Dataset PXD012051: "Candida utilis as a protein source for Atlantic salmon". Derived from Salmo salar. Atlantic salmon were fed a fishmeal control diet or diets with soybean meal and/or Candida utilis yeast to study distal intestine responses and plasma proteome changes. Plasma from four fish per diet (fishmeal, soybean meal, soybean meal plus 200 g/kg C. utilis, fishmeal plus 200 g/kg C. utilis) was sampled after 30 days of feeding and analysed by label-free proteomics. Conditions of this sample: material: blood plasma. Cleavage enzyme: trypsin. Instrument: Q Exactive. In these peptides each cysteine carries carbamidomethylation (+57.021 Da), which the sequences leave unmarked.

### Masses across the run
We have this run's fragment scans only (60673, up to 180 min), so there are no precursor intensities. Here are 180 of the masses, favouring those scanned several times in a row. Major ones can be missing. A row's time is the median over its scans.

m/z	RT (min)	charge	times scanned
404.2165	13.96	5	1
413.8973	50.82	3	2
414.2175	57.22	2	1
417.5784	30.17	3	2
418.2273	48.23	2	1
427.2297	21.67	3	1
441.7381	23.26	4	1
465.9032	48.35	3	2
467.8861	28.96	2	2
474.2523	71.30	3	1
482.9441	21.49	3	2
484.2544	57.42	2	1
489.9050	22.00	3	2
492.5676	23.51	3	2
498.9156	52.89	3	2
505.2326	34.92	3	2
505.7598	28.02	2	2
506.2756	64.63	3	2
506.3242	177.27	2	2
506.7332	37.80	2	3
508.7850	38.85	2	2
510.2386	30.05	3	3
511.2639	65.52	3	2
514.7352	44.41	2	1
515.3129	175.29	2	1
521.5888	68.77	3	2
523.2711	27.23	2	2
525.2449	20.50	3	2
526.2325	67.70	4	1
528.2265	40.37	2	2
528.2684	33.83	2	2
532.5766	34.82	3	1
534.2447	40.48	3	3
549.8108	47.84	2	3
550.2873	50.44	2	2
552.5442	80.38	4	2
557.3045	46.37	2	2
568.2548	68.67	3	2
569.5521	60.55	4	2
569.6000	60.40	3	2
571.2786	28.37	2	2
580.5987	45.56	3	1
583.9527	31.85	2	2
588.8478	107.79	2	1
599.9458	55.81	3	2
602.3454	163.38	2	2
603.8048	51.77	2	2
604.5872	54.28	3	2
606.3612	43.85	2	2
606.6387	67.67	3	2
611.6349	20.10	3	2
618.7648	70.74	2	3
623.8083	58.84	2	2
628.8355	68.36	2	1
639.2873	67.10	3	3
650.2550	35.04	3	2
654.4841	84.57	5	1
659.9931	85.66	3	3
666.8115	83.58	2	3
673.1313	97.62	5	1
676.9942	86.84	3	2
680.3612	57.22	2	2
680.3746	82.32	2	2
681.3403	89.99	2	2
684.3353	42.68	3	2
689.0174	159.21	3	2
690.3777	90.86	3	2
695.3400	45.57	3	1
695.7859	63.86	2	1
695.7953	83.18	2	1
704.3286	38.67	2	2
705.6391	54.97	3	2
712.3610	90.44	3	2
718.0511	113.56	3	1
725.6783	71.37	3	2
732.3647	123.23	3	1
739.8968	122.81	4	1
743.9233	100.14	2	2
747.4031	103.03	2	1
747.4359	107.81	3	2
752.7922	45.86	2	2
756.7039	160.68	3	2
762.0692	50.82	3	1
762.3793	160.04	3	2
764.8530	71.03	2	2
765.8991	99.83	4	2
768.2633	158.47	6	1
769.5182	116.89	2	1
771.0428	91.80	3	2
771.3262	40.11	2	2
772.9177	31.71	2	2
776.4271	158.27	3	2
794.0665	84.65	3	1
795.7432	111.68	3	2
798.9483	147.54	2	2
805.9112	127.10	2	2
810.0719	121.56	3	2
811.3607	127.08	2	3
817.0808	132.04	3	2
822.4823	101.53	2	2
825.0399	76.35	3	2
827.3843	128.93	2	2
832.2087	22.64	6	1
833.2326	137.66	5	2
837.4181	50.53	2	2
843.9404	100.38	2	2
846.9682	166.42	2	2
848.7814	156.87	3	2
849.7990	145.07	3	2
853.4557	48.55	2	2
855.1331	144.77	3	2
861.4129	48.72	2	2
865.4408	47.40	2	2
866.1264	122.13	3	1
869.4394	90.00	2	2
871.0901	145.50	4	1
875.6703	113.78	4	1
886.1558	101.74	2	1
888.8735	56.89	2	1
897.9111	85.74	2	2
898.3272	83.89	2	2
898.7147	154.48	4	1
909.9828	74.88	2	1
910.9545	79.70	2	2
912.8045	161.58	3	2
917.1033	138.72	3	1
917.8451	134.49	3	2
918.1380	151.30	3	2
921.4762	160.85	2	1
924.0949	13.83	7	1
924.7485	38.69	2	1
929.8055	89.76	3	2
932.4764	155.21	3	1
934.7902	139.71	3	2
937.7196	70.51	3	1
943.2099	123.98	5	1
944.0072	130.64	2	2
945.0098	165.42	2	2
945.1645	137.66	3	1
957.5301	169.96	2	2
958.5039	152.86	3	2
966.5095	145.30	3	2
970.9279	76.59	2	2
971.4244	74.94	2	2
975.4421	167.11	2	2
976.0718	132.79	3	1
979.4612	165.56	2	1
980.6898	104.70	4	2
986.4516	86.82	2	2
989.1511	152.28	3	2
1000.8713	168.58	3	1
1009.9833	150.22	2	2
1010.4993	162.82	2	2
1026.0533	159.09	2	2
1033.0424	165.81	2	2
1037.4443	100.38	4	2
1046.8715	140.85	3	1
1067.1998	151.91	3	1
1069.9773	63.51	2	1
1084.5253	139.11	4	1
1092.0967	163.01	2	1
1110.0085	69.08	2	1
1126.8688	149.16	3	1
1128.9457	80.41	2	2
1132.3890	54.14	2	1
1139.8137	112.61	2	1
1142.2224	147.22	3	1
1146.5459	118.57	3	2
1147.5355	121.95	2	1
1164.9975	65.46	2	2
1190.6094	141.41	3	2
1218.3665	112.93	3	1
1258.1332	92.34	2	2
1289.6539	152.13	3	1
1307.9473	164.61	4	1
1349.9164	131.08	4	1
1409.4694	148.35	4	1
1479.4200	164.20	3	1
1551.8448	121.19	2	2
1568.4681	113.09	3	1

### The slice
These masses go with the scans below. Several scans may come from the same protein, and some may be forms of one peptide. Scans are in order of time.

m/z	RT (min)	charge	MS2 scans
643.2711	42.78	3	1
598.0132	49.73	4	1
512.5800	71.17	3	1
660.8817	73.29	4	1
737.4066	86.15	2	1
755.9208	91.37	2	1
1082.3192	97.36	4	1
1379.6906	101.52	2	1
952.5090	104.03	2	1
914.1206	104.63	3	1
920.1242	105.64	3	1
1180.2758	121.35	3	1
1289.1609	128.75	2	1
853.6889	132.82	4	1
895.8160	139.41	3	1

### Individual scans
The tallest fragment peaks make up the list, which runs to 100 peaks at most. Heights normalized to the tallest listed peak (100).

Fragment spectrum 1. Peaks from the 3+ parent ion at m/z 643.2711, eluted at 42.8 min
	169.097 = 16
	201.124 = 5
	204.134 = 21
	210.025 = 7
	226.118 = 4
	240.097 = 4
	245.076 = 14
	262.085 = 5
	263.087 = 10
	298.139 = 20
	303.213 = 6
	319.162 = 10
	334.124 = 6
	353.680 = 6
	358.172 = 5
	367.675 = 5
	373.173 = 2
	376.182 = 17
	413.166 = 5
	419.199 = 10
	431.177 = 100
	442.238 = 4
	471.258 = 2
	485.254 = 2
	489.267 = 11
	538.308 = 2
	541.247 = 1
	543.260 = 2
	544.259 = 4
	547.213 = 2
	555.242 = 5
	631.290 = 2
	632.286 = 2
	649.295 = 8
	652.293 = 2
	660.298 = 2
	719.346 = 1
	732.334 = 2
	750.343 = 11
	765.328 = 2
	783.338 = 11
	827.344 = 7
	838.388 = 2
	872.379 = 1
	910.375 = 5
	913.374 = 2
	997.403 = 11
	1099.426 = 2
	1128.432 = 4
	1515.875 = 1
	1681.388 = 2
Annotation: 204.134 is y2 +GK, 319.162 is y3 +N(+0.98), 376.182 is y4 +G, 489.267 is y5 +L, 649.295 is y6 +C, 750.343 is y7 +T, 910.375 is y8 +C, 997.403 is y9 +S, 1128.432 is y10 +M, 358.172 is y4-H2O, 732.334 is y7-H2O, 827.344 is y15-NH3²⁺, 240.097 is b2-H2O, 555.242 is b5-NH3, 652.293 is b6-NH3, 783.338 is b7-NH3, 913.374 is b8-H2O
Putative IDs:
* QEEKGPMMSCTCLGN(+0.98)GK	0.99
From: Fibronectin (LOC106593628, A0ABM3D583)

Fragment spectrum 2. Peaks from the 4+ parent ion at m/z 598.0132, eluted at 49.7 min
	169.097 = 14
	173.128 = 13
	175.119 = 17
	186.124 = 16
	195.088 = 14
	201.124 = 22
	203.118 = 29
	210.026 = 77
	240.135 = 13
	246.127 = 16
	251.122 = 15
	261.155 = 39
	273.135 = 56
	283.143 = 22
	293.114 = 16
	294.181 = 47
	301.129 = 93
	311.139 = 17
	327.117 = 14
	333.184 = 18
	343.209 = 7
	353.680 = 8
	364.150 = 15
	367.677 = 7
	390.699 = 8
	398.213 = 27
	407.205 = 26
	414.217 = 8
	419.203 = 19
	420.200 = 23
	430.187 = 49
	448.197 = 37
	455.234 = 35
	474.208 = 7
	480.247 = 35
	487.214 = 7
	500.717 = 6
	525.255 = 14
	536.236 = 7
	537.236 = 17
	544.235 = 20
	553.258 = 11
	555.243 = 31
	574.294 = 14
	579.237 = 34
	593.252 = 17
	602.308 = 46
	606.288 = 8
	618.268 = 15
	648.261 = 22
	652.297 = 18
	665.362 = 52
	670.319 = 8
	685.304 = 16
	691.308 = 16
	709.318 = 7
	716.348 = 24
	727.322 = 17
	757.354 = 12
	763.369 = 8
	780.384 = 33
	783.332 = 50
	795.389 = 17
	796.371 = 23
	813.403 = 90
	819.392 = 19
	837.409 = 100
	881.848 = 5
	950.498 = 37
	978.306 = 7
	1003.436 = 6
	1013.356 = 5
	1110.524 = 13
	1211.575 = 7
Compared with scan 1, this peptide measures about 461.23 Da heavier. Moved by the same mass: that scan's y2 to 665.362 (y6 here), y3 to 780.384 (y7 here), y4 to 837.409 (y8 here), y5 to 950.498 (y9 here), y6 to 1110.524 (y10 here).
Annotation: 294.181 is y2 +FK, 480.247 is y4 +GE, 665.362 is y6 +GK, 333.184 is y6²⁺, 780.384 is y7 +N(+0.98), 390.699 is y7²⁺, 837.409 is y8 +G, 419.203 is y8²⁺, 950.498 is y9 +L, 1110.524 is y10 +C, 1211.575 is y11 +T, 606.288 is y11²⁺, 763.369 is y7-NH3, 819.392 is y8-H2O, 555.243 is b5-NH3, 652.297 is b6-NH3, 783.332 is b7-NH3, 500.717 is b9-H2O²⁺, 414.217 is int KGPM
Putative IDs:
* QEEKGPMMSCTCLGN(+0.98)GKGEFK	0.90
From: Fibronectin (LOC106593628, A0ABM3D583)

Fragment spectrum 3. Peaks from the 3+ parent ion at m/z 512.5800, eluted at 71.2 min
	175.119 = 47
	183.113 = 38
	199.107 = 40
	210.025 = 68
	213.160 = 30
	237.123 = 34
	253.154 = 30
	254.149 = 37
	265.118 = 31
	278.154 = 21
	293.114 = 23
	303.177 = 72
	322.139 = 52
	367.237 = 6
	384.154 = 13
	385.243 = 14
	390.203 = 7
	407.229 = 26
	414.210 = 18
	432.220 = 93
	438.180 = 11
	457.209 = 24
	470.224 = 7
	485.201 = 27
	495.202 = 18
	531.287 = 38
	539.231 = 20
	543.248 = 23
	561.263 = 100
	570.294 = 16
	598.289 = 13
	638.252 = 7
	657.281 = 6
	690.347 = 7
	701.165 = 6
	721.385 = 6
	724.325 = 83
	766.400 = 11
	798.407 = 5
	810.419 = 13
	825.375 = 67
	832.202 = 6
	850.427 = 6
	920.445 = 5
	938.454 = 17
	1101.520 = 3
Annotation: 175.119 is y1 +R, 303.177 is y3 +AG, 432.220 is y4 +E, 561.263 is y5 +E, 724.325 is y6 +Y, 825.375 is y7 +T, 938.454 is y8 +I, 1101.520 is y9 +Y, 598.289 is b5, 414.210 is y4-H2O, 543.248 is y5-H2O, 920.445 is y8-H2O, 254.149 is b3-H2O, 570.294 is a5, 237.123 is int TY-CO, 265.118 is int TY, 293.114 is int YE, 322.139 is int TGY, 384.154 is int GYY, 485.201 is int TGYY
Putative IDs:
* ITGYYITYEEAGR	0.90
From: Fibronectin (LOC106593628, A0ABM3D583)

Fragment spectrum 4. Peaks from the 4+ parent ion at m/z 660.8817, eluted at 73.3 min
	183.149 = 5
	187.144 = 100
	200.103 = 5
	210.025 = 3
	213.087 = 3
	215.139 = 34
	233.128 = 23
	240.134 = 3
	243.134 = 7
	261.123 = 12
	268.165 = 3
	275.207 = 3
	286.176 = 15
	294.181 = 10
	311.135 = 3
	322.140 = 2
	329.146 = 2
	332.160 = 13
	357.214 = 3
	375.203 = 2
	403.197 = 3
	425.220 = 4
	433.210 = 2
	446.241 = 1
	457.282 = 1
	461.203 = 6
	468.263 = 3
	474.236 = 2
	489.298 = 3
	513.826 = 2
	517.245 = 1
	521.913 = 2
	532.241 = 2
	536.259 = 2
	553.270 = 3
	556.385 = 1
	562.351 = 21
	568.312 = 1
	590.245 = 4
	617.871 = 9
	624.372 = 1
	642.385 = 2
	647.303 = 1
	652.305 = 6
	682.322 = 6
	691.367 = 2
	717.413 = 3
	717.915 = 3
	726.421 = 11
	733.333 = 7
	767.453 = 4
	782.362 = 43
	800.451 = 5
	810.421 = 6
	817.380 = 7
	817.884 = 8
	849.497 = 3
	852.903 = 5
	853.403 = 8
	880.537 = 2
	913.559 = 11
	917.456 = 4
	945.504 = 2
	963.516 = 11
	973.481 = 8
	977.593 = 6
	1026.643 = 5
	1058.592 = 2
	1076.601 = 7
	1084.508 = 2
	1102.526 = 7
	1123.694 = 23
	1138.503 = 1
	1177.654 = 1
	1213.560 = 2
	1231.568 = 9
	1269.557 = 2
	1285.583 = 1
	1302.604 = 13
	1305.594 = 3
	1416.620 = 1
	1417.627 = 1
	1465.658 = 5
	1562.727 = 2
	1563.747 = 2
Annotation: 275.207 is y2 +KK, 556.385 is y5 +PAI, 913.559 is y9, 457.282 is y9²⁺, 1026.643 is y10 +L, 513.826 is y10²⁺, 1123.694 is y11 +P, 562.351 is y11²⁺, 726.421 is y14²⁺ +EAQ, 642.385 is b6, 800.451 is b8 +TG, 963.516 is b9 +Y, 1076.601 is b10 +L, 617.871 is y12-NH3²⁺, 717.413 is y14-H2O²⁺, 717.915 is y14-NH3²⁺, 624.372 is b6-H2O, 945.504 is b9-H2O, 1058.592 is b10-H2O, 268.165 is int PLG, 311.135 is int EAQ-H2O, 322.140 is int TGY, 329.146 is int EAQ, 357.214 is int KVE
Putative IDs:
* AKVETITGYLIEAQPLGGSRPAIKK	0.90
From: Fibronectin (LOC106593628, A0ABM3D583)

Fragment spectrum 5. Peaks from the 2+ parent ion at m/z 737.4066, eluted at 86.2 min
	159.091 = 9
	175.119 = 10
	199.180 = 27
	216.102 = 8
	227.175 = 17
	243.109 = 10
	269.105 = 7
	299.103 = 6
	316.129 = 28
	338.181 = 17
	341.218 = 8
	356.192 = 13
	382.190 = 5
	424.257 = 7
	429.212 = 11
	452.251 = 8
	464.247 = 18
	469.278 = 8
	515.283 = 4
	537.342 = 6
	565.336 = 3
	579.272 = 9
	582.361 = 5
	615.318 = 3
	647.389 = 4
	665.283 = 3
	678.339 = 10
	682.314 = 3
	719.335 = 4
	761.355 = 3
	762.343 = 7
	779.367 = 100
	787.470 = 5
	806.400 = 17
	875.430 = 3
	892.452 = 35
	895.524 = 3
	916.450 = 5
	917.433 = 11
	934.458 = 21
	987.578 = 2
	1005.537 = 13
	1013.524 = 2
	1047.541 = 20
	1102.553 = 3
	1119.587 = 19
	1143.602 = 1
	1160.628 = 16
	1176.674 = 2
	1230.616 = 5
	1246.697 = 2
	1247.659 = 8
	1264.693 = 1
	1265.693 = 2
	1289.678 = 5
Annotation: 175.119 is y1 +R, 338.181 is y2 +Y, 682.314 is y5 +NTE, 779.367 is y6 +P, 892.452 is y7 +L, 1005.537 is y8 +L, 1119.587 is y9 +N, 227.175 is b2 +LL, 469.278 is b4 +QN, 582.361 is b5 +L, 665.283 is y5-NH3, 761.355 is y6-H2O, 762.343 is y6-NH3, 875.430 is y7-NH3, 1102.553 is y9-NH3, 1230.616 is y10-NH3, 615.318 is y10-H2O²⁺, 452.251 is b4-NH3, 565.336 is b5-NH3, 199.180 is a2, 243.109 is int QN, 341.218 is int NLL, 356.192 is int LQN
Putative IDs:
* LLQNLLPNTEYR	0.99
From: Fibronectin (LOC106593628, A0ABM3D583)

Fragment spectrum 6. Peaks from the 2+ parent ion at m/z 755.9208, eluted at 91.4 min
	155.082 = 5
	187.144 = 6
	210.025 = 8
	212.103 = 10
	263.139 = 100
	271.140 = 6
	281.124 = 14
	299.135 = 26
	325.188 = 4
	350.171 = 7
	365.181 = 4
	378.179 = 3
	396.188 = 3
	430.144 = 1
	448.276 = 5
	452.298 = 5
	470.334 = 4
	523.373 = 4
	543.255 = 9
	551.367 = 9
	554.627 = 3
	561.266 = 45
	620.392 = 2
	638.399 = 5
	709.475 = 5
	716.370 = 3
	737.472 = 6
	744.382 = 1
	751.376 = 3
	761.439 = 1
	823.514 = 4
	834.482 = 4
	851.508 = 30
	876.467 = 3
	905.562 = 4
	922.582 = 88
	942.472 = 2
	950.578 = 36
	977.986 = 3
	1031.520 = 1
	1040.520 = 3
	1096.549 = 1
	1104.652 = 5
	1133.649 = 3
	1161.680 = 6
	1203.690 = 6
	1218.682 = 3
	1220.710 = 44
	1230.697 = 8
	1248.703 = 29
Annotation: 263.139 is y2 +PF, 350.171 is y3 +S, 561.266 is y6 +PGG, 452.298 is b4, 551.367 is b5 +V, 638.399 is b6 +S, 737.472 is b7 +V, 851.508 is b8 +N, 950.578 is b9 +V, 1104.652 is b11 +PG, 1161.680 is b12 +G, 1248.703 is b13 +S, 543.255 is y6-H2O, 942.472 is y10-H2O, 620.392 is b6-H2O, 834.482 is b8-NH3, 1230.697 is b13-H2O, 523.373 is a5, 709.475 is a7, 823.514 is a8, 922.582 is a9, 1220.710 is a13, 155.082 is int PG, 212.103 is int PGG, 299.135 is int PGGS, 396.188 is int PGGSP
Putative IDs:
* RVPVVSVNVPGGSPF	0.99
From: Fibronectin (LOC106593628, A0ABM3D583)

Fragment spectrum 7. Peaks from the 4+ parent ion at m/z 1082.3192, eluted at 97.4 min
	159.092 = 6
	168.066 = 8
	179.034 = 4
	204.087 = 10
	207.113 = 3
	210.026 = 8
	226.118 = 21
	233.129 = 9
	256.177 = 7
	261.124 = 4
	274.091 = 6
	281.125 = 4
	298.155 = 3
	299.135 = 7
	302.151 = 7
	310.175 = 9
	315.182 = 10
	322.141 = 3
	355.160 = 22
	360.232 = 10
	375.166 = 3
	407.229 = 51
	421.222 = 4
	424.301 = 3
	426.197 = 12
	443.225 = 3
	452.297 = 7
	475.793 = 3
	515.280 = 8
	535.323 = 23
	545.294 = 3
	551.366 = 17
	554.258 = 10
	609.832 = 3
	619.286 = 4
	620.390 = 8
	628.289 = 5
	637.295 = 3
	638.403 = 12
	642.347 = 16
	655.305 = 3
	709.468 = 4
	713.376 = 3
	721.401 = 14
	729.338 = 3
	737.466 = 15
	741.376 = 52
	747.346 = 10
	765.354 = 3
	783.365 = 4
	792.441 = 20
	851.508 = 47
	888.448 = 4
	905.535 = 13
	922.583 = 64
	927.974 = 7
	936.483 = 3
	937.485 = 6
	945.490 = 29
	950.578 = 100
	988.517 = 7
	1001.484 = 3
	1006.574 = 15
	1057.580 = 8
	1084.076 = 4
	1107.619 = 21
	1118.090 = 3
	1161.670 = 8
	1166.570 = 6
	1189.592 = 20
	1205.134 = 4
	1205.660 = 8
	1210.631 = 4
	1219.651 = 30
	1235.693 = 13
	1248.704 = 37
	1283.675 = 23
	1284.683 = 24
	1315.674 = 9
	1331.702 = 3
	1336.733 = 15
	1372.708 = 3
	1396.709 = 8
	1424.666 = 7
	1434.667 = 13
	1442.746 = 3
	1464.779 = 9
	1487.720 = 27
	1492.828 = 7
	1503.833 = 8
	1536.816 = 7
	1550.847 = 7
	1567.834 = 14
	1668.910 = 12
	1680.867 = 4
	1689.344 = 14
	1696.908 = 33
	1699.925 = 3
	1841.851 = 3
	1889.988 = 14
Against scan 6, the neutral mass is about 2815.42 Da heavier. Shared peaks include that scan's b4, b5, b6, b7, b8, b9, b12 and b13.
Annotation: 310.175 is y2 +YK, 407.229 is y3 +P, 535.323 is y4 +K, 721.401 is y5 +W, 792.441 is y6 +A, 1006.574 is y8 +TI, 1107.619 is y9 +T, 1336.733 is y11 +TQ, 1464.779 is y12 +Q, 1889.988 is y16, 945.490 is y16²⁺, 1315.674 is y23²⁺, 256.177 is b2 +RV, 452.297 is b4 +PV, 551.366 is b5 +V, 638.403 is b6 +S, 737.466 is b7 +V, 851.508 is b8 +N, 950.578 is b9 +V, 475.793 is b9²⁺, 1161.670 is b12 +PGG, 1248.704 is b13 +S, 1492.828 is b15 +PF, 1696.908 is b17 +GF, 1331.702 is b26²⁺, 609.832 is y10-NH3²⁺, 888.448 is y15-NH3²⁺, 936.483 is y16-H2O²⁺, 620.390 is b6-H2O, 360.232 is b7-H2O²⁺, 1210.631 is b24-NH3²⁺, 424.301 is a4, 709.468 is a7, 922.583 is a9, 1668.910 is a17, 1442.746 is precursor³⁺, 226.118 is int PQ, 233.129 is int PY-CO, 261.124 is int PY, 299.135 is int PGGS, 302.151 is int PFG, 315.182 is int WK, 355.160 is int PQE, 426.197 is int PQEA, 554.258 is int PQEAQ, 628.289 is int PEKDTG, 655.305 is int PQEAQT, 159.092 is immonium W
Putative IDs:
* RVPVVSVNVPGGSPFGFPEKDTGIPQEAQTQTTIAWKPYK	0.99
From: Fibronectin (LOC106593628, A0ABM3D583)

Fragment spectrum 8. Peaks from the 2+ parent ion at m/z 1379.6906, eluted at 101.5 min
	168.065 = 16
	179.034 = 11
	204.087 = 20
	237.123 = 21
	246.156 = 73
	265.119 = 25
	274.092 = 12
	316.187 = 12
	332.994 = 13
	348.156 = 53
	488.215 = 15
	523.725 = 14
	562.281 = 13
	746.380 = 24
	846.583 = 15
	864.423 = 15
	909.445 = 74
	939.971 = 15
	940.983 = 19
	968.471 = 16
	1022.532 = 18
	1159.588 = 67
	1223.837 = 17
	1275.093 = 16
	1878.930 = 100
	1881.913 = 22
Annotation: 246.156 is y2 +AR, 746.380 is y7, 909.445 is y8 +Y, 1022.532 is y9 +I, 1159.588 is y10 +H, 1878.930 is y17, 939.971 is y17²⁺, 265.119 is b2 +TY, 348.156 is b3-H2O, 237.123 is a2, 316.187 is int TIT
Putative IDs:
* TYTITGLEPGTSYTIHIYTINGDAR with an M+1 precursor	0.90
From: Fibronectin (LOC106593628, A0ABM3D583)

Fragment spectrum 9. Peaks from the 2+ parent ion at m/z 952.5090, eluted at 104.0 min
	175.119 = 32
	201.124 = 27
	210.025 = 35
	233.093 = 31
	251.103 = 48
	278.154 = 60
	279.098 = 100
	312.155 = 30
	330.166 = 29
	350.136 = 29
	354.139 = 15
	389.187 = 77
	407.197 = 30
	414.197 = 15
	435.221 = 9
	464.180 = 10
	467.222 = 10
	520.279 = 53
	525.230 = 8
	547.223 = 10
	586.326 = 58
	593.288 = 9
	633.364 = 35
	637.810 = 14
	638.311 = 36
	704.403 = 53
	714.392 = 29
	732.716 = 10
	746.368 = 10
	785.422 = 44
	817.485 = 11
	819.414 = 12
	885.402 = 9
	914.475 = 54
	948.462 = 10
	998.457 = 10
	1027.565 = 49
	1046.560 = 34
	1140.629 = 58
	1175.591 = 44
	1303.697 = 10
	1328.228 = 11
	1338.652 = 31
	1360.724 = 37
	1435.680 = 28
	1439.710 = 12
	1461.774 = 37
Annotation: 175.119 is y1 +R, 586.326 is y6, 714.392 is y7 +Q, 785.422 is y8 +A, 914.475 is y9 +E, 1027.565 is y10 +I, 1140.629 is y11 +L, 1303.697 is y12 +Y, 1360.724 is y13 +G, 1461.774 is y14 +T, 330.166 is b3 +VET, 312.155 is b3-H2O, 746.368 is b7-H2O, 201.124 is a2, 435.221 is int ITGY
Putative IDs:
* VETITGYLIEAQPLGGSR	0.99
From: Fibronectin (LOC106593628, A0ABM3D583)

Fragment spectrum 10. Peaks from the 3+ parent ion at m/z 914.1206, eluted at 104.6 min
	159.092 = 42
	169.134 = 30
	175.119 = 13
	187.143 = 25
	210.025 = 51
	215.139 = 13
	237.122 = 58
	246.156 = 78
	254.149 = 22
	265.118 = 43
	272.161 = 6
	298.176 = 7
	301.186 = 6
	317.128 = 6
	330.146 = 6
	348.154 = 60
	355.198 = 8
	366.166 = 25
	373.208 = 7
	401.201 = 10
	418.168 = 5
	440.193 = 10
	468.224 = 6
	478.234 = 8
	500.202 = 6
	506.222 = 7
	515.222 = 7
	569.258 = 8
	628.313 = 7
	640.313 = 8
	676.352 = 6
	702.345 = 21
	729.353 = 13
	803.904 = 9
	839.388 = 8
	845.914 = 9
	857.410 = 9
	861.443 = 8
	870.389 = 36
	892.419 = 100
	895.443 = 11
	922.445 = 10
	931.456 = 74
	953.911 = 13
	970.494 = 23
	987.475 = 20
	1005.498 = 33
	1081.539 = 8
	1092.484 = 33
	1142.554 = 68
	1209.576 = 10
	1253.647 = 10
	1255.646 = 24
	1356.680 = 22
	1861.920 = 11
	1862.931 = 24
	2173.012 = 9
Annotation: 175.119 is y1 +R, 246.156 is y2 +A, 515.222 is y5 +N(-17.03)GD, 628.313 is y6 +I, 729.353 is y7 +T, 892.419 is y8 +Y, 1005.498 is y9 +I, 1142.554 is y10 +H, 1255.646 is y11 +I, 1356.680 is y12 +T, 803.904 is y14²⁺ +SY, 1861.920 is y17 +PGT, 931.456 is y17²⁺, 265.118 is b2 +TY, 366.166 is b3 +T, 987.475 is y9-H2O, 845.914 is y15-NH3²⁺, 922.445 is y17-H2O²⁺, 348.154 is b3-H2O, 861.443 is b8-H2O, 237.122 is a2, 187.143 is int TI-CO, 215.139 is int TI, 254.149 is int ITG-H2O, 272.161 is int ITG, 373.208 is int TITG, 401.201 is int TGLE, 506.222 is int PGTSY
Putative IDs:
* TYTITGLEPGTSYTIHIYTIN(-17.03)GDAR	0.70
From: Fibronectin (LOC106593628, A0ABM3D583), if the peptide is right

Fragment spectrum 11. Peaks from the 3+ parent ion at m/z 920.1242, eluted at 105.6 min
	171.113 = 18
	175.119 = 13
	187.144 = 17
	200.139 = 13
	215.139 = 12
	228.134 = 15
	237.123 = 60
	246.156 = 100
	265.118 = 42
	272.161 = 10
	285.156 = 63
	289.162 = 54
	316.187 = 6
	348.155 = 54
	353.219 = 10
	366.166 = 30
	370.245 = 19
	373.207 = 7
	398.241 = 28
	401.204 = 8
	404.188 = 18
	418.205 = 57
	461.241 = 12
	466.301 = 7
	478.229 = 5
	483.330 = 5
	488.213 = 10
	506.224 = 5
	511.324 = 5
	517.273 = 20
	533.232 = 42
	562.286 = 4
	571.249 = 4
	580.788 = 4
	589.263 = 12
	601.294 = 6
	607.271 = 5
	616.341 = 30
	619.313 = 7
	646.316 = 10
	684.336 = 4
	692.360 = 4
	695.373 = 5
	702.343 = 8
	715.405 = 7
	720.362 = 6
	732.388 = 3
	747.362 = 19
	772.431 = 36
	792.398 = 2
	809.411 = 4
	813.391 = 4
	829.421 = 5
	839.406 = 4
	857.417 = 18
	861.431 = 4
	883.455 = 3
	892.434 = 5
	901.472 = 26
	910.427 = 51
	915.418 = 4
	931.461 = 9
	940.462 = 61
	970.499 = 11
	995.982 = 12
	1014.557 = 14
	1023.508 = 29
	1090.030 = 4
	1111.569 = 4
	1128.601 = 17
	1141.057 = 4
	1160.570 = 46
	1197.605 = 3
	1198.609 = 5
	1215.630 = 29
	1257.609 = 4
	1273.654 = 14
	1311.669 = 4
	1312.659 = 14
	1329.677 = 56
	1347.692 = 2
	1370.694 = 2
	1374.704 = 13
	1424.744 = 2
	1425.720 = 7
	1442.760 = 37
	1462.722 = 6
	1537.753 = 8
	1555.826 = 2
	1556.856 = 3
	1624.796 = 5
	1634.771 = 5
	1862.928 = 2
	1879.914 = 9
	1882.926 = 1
Annotation: 175.119 is y1 +R, 246.156 is y2 +A, 418.205 is y4 +GD, 533.232 is y5 +N(+0.98), 646.316 is y6 +I, 747.362 is y7 +T, 910.427 is y8 +Y, 1023.508 is y9 +I, 1160.570 is y10 +H, 580.788 is y10²⁺, 1273.654 is y11 +I, 1374.704 is y12 +T, 1537.753 is y13 +Y, 1624.796 is y14 +S, 1879.914 is y17 +PGT, 940.462 is y17²⁺, 1090.030 is y20²⁺ +GLE, 265.118 is b2 +TY, 366.166 is b3 +T, 931.461 is y17-H2O²⁺, 995.982 is y18-H2O²⁺, 348.155 is b3-H2O, 461.241 is b4-H2O, 562.286 is b5-H2O, 619.313 is b6-H2O, 732.388 is b7-H2O, 861.431 is b8-H2O, 237.123 is a2, 171.113 is int GL, 187.144 is int TI-CO, 215.139 is int TI, 272.161 is int ITG, 316.187 is int TIT, 373.207 is int TITG, 401.204 is int TGLE, 506.224 is int PGTSY, 607.271 is int PGTSYT
Putative IDs:
* TYTITGLEPGTSYTIHIYTIN(+0.98)GDAR	0.99
From: Fibronectin (LOC106593628, A0ABM3D583)

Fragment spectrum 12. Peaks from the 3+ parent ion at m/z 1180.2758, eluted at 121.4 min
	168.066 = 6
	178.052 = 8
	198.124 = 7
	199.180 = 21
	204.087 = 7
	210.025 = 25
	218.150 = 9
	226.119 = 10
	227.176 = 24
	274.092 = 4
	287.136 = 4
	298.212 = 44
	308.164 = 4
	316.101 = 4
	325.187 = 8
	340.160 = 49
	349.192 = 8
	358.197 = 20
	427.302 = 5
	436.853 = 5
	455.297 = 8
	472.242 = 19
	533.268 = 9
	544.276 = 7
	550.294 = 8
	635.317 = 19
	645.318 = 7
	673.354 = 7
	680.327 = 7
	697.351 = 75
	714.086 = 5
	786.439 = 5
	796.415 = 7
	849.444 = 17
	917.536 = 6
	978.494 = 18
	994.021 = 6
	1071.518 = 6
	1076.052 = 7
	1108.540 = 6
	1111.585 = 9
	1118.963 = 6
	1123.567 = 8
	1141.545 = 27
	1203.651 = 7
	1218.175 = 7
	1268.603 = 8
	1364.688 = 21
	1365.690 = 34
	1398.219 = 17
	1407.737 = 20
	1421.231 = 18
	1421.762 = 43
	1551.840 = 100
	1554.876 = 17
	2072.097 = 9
Annotation: 358.197 is y3 +PLE, 472.242 is y4 +N, 697.351 is y6 +PQ, 1398.219 is y25²⁺, 455.297 is b4, 1364.688 is b24²⁺, 1421.231 is b25²⁺ +I, 680.327 is y6-NH3, 325.187 is b3-NH3, 533.268 is b9-NH3²⁺, 796.415 is b13-NH3²⁺, 427.302 is a4, 298.212 is int LLA, 340.160 is int PQN, 550.294 is int PQNPL
Putative IDs:
* KVNIQCPIECLRPELLADALAEGHIPQNPLE with an M+1 precursor	0.50
* KVNIQ(+0.98)CPIECLRPELLADALAEGHIPQNPLE	0.05
Either deamidation, or the instrument picked a heavier isotope.
From: Fibronectin (LOC106593628, A0ABM3D583), if the peptide is right

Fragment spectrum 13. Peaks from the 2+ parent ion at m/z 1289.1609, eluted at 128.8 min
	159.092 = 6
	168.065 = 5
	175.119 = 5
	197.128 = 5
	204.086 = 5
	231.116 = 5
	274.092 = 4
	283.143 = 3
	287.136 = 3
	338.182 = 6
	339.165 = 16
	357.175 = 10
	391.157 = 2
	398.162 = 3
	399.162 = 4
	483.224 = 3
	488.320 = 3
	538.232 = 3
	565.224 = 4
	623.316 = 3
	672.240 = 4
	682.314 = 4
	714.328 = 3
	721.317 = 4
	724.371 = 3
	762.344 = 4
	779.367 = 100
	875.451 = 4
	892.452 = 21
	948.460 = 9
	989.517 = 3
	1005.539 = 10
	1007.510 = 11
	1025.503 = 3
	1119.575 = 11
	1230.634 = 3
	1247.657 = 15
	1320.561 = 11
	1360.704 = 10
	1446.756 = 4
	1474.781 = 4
Relative to scan 5, this peptide measures about 1103.51 Da heavier. Recurring here: scan 5's y1, y2, y5, y6, y7, y8 and y9.
Annotation: 175.119 is y1 +R, 338.182 is y2 +Y, 682.314 is y5 +NTE, 779.367 is y6 +P, 892.452 is y7 +L, 1005.539 is y8 +L, 1119.575 is y9 +N, 1360.704 is y11 +LQ, 357.175 is b3 +ELN, 762.344 is y6-NH3, 339.165 is b3-H2O, 623.316 is b7-H2O, 724.371 is b8-H2O, 287.136 is int ATN
Putative IDs:
* ELNVGGATNTFLLQNLLPNTEYR	0.90
From: Fibronectin (LOC106593628, A0ABM3D583)

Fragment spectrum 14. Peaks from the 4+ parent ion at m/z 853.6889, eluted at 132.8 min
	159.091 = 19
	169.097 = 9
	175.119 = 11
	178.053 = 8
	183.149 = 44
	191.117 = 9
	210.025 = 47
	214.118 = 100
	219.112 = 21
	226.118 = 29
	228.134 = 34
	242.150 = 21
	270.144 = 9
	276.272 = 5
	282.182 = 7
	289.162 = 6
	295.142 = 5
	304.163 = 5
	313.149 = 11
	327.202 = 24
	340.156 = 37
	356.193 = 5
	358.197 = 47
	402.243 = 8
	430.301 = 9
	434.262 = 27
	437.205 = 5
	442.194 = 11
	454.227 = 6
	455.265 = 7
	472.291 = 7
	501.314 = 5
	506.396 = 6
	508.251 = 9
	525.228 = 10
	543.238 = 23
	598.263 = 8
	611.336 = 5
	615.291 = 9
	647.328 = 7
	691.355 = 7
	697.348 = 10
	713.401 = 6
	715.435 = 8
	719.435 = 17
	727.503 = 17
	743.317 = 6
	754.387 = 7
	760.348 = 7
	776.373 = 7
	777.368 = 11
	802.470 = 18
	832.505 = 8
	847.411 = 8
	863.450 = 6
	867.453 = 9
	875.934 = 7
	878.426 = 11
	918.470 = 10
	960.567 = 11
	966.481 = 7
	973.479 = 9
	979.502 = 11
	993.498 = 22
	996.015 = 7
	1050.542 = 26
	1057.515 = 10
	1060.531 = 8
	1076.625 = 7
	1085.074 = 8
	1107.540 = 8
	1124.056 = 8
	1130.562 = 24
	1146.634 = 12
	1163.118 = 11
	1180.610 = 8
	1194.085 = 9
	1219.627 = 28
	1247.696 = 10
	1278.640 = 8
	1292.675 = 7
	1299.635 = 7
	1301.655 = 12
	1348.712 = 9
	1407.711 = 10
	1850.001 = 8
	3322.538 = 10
Annotation: 358.197 is y3 +PLE, 697.348 is y6 +PQN, 214.118 is b2 +VN, 327.202 is b3 +I, 455.265 is b4 +Q, 615.291 is b5 +C, 918.470 is b15²⁺, 867.453 is b23³⁺, 1050.542 is b28³⁺, 454.227 is y4-H2O, 1219.627 is y22-H2O²⁺, 598.263 is b5-NH3, 1130.562 is b20-NH3²⁺, 356.193 is int NIQ
Putative IDs:
* VNIQCPIECLRPELLADALAEGHIPQNPLE with an M+2 precursor	0.90
From: Fibronectin (LOC106593628, A0ABM3D583)

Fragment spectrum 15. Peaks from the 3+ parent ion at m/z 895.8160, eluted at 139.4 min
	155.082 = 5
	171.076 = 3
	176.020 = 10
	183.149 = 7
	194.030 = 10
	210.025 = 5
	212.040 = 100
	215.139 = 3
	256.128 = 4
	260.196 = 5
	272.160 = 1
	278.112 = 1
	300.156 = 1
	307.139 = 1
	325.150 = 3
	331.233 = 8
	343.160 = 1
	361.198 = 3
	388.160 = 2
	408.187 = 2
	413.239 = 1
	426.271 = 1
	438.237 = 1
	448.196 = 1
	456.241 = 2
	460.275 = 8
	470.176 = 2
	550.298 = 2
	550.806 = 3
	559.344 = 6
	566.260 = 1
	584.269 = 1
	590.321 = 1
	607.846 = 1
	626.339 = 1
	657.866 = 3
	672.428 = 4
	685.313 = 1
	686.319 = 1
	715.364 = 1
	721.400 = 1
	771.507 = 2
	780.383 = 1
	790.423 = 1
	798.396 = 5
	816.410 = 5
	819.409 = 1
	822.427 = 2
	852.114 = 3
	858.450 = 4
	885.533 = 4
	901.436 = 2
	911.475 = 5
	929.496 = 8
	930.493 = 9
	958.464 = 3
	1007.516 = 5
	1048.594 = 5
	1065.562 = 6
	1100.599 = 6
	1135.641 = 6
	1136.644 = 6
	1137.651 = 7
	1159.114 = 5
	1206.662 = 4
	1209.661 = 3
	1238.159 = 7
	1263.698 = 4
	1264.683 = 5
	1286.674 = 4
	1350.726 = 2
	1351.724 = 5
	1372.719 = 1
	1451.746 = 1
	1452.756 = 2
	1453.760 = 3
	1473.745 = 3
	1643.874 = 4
Annotation: none
Putative IDs: unassigned

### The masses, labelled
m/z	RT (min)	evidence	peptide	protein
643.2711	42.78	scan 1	QEEKGPMMSCTCLGN(+0.98)GK	Fibronectin (A0ABM3D583)
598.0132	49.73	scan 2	QEEKGPMMSCTCLGN(+0.98)GKGEFK	Fibronectin (A0ABM3D583)
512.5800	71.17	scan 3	ITGYYITYEEAGR	Fibronectin (A0ABM3D583)
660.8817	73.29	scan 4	AKVETITGYLIEAQPLGGSRPAIKK	Fibronectin (A0ABM3D583)
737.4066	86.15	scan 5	LLQNLLPNTEYR	Fibronectin (A0ABM3D583)
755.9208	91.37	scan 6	RVPVVSVNVPGGSPF	Fibronectin (A0ABM3D583)
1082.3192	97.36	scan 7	RVPVVSVNVPGGSPFGFPEKDTGIPQEAQTQTTIAWKPYK	Fibronectin (A0ABM3D583)
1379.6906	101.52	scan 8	TYTITGLEPGTSYTIHIYTINGDAR with an M+1 precursor	Fibronectin (A0ABM3D583)
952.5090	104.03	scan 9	VETITGYLIEAQPLGGSR	Fibronectin (A0ABM3D583)
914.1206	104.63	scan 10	TYTITGLEPGTSYTIHIYTIN(-17.03)GDAR (uncertain)	Fibronectin (A0ABM3D583), if the peptide is right
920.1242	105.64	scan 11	TYTITGLEPGTSYTIHIYTIN(+0.98)GDAR	Fibronectin (A0ABM3D583)
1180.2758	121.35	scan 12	KVNIQCPIECLRPELLADALAEGHIPQNPLE with an M+1 precursor (uncertain)	Fibronectin (A0ABM3D583), if the peptide is right
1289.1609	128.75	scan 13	ELNVGGATNTFLLQNLLPNTEYR	Fibronectin (A0ABM3D583)
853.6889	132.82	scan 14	VNIQCPIECLRPELLADALAEGHIPQNPLE with an M+2 precursor	Fibronectin (A0ABM3D583)
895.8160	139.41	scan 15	no label	-

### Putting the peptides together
- Scans 1, 2, 3, 4, 5, 6, 7, 8, 9, 11, 13 and 14: 11 peptides of Fibronectin (LOC106593628, A0ABM3D583). These scans cover residues 1417-1439, 1940-1964, 1972-1996, 2038-2050, 2203-2242, 2383-2403 and 2476-2505 of its 2505 residues. Scans 10 and 12 may belong here too.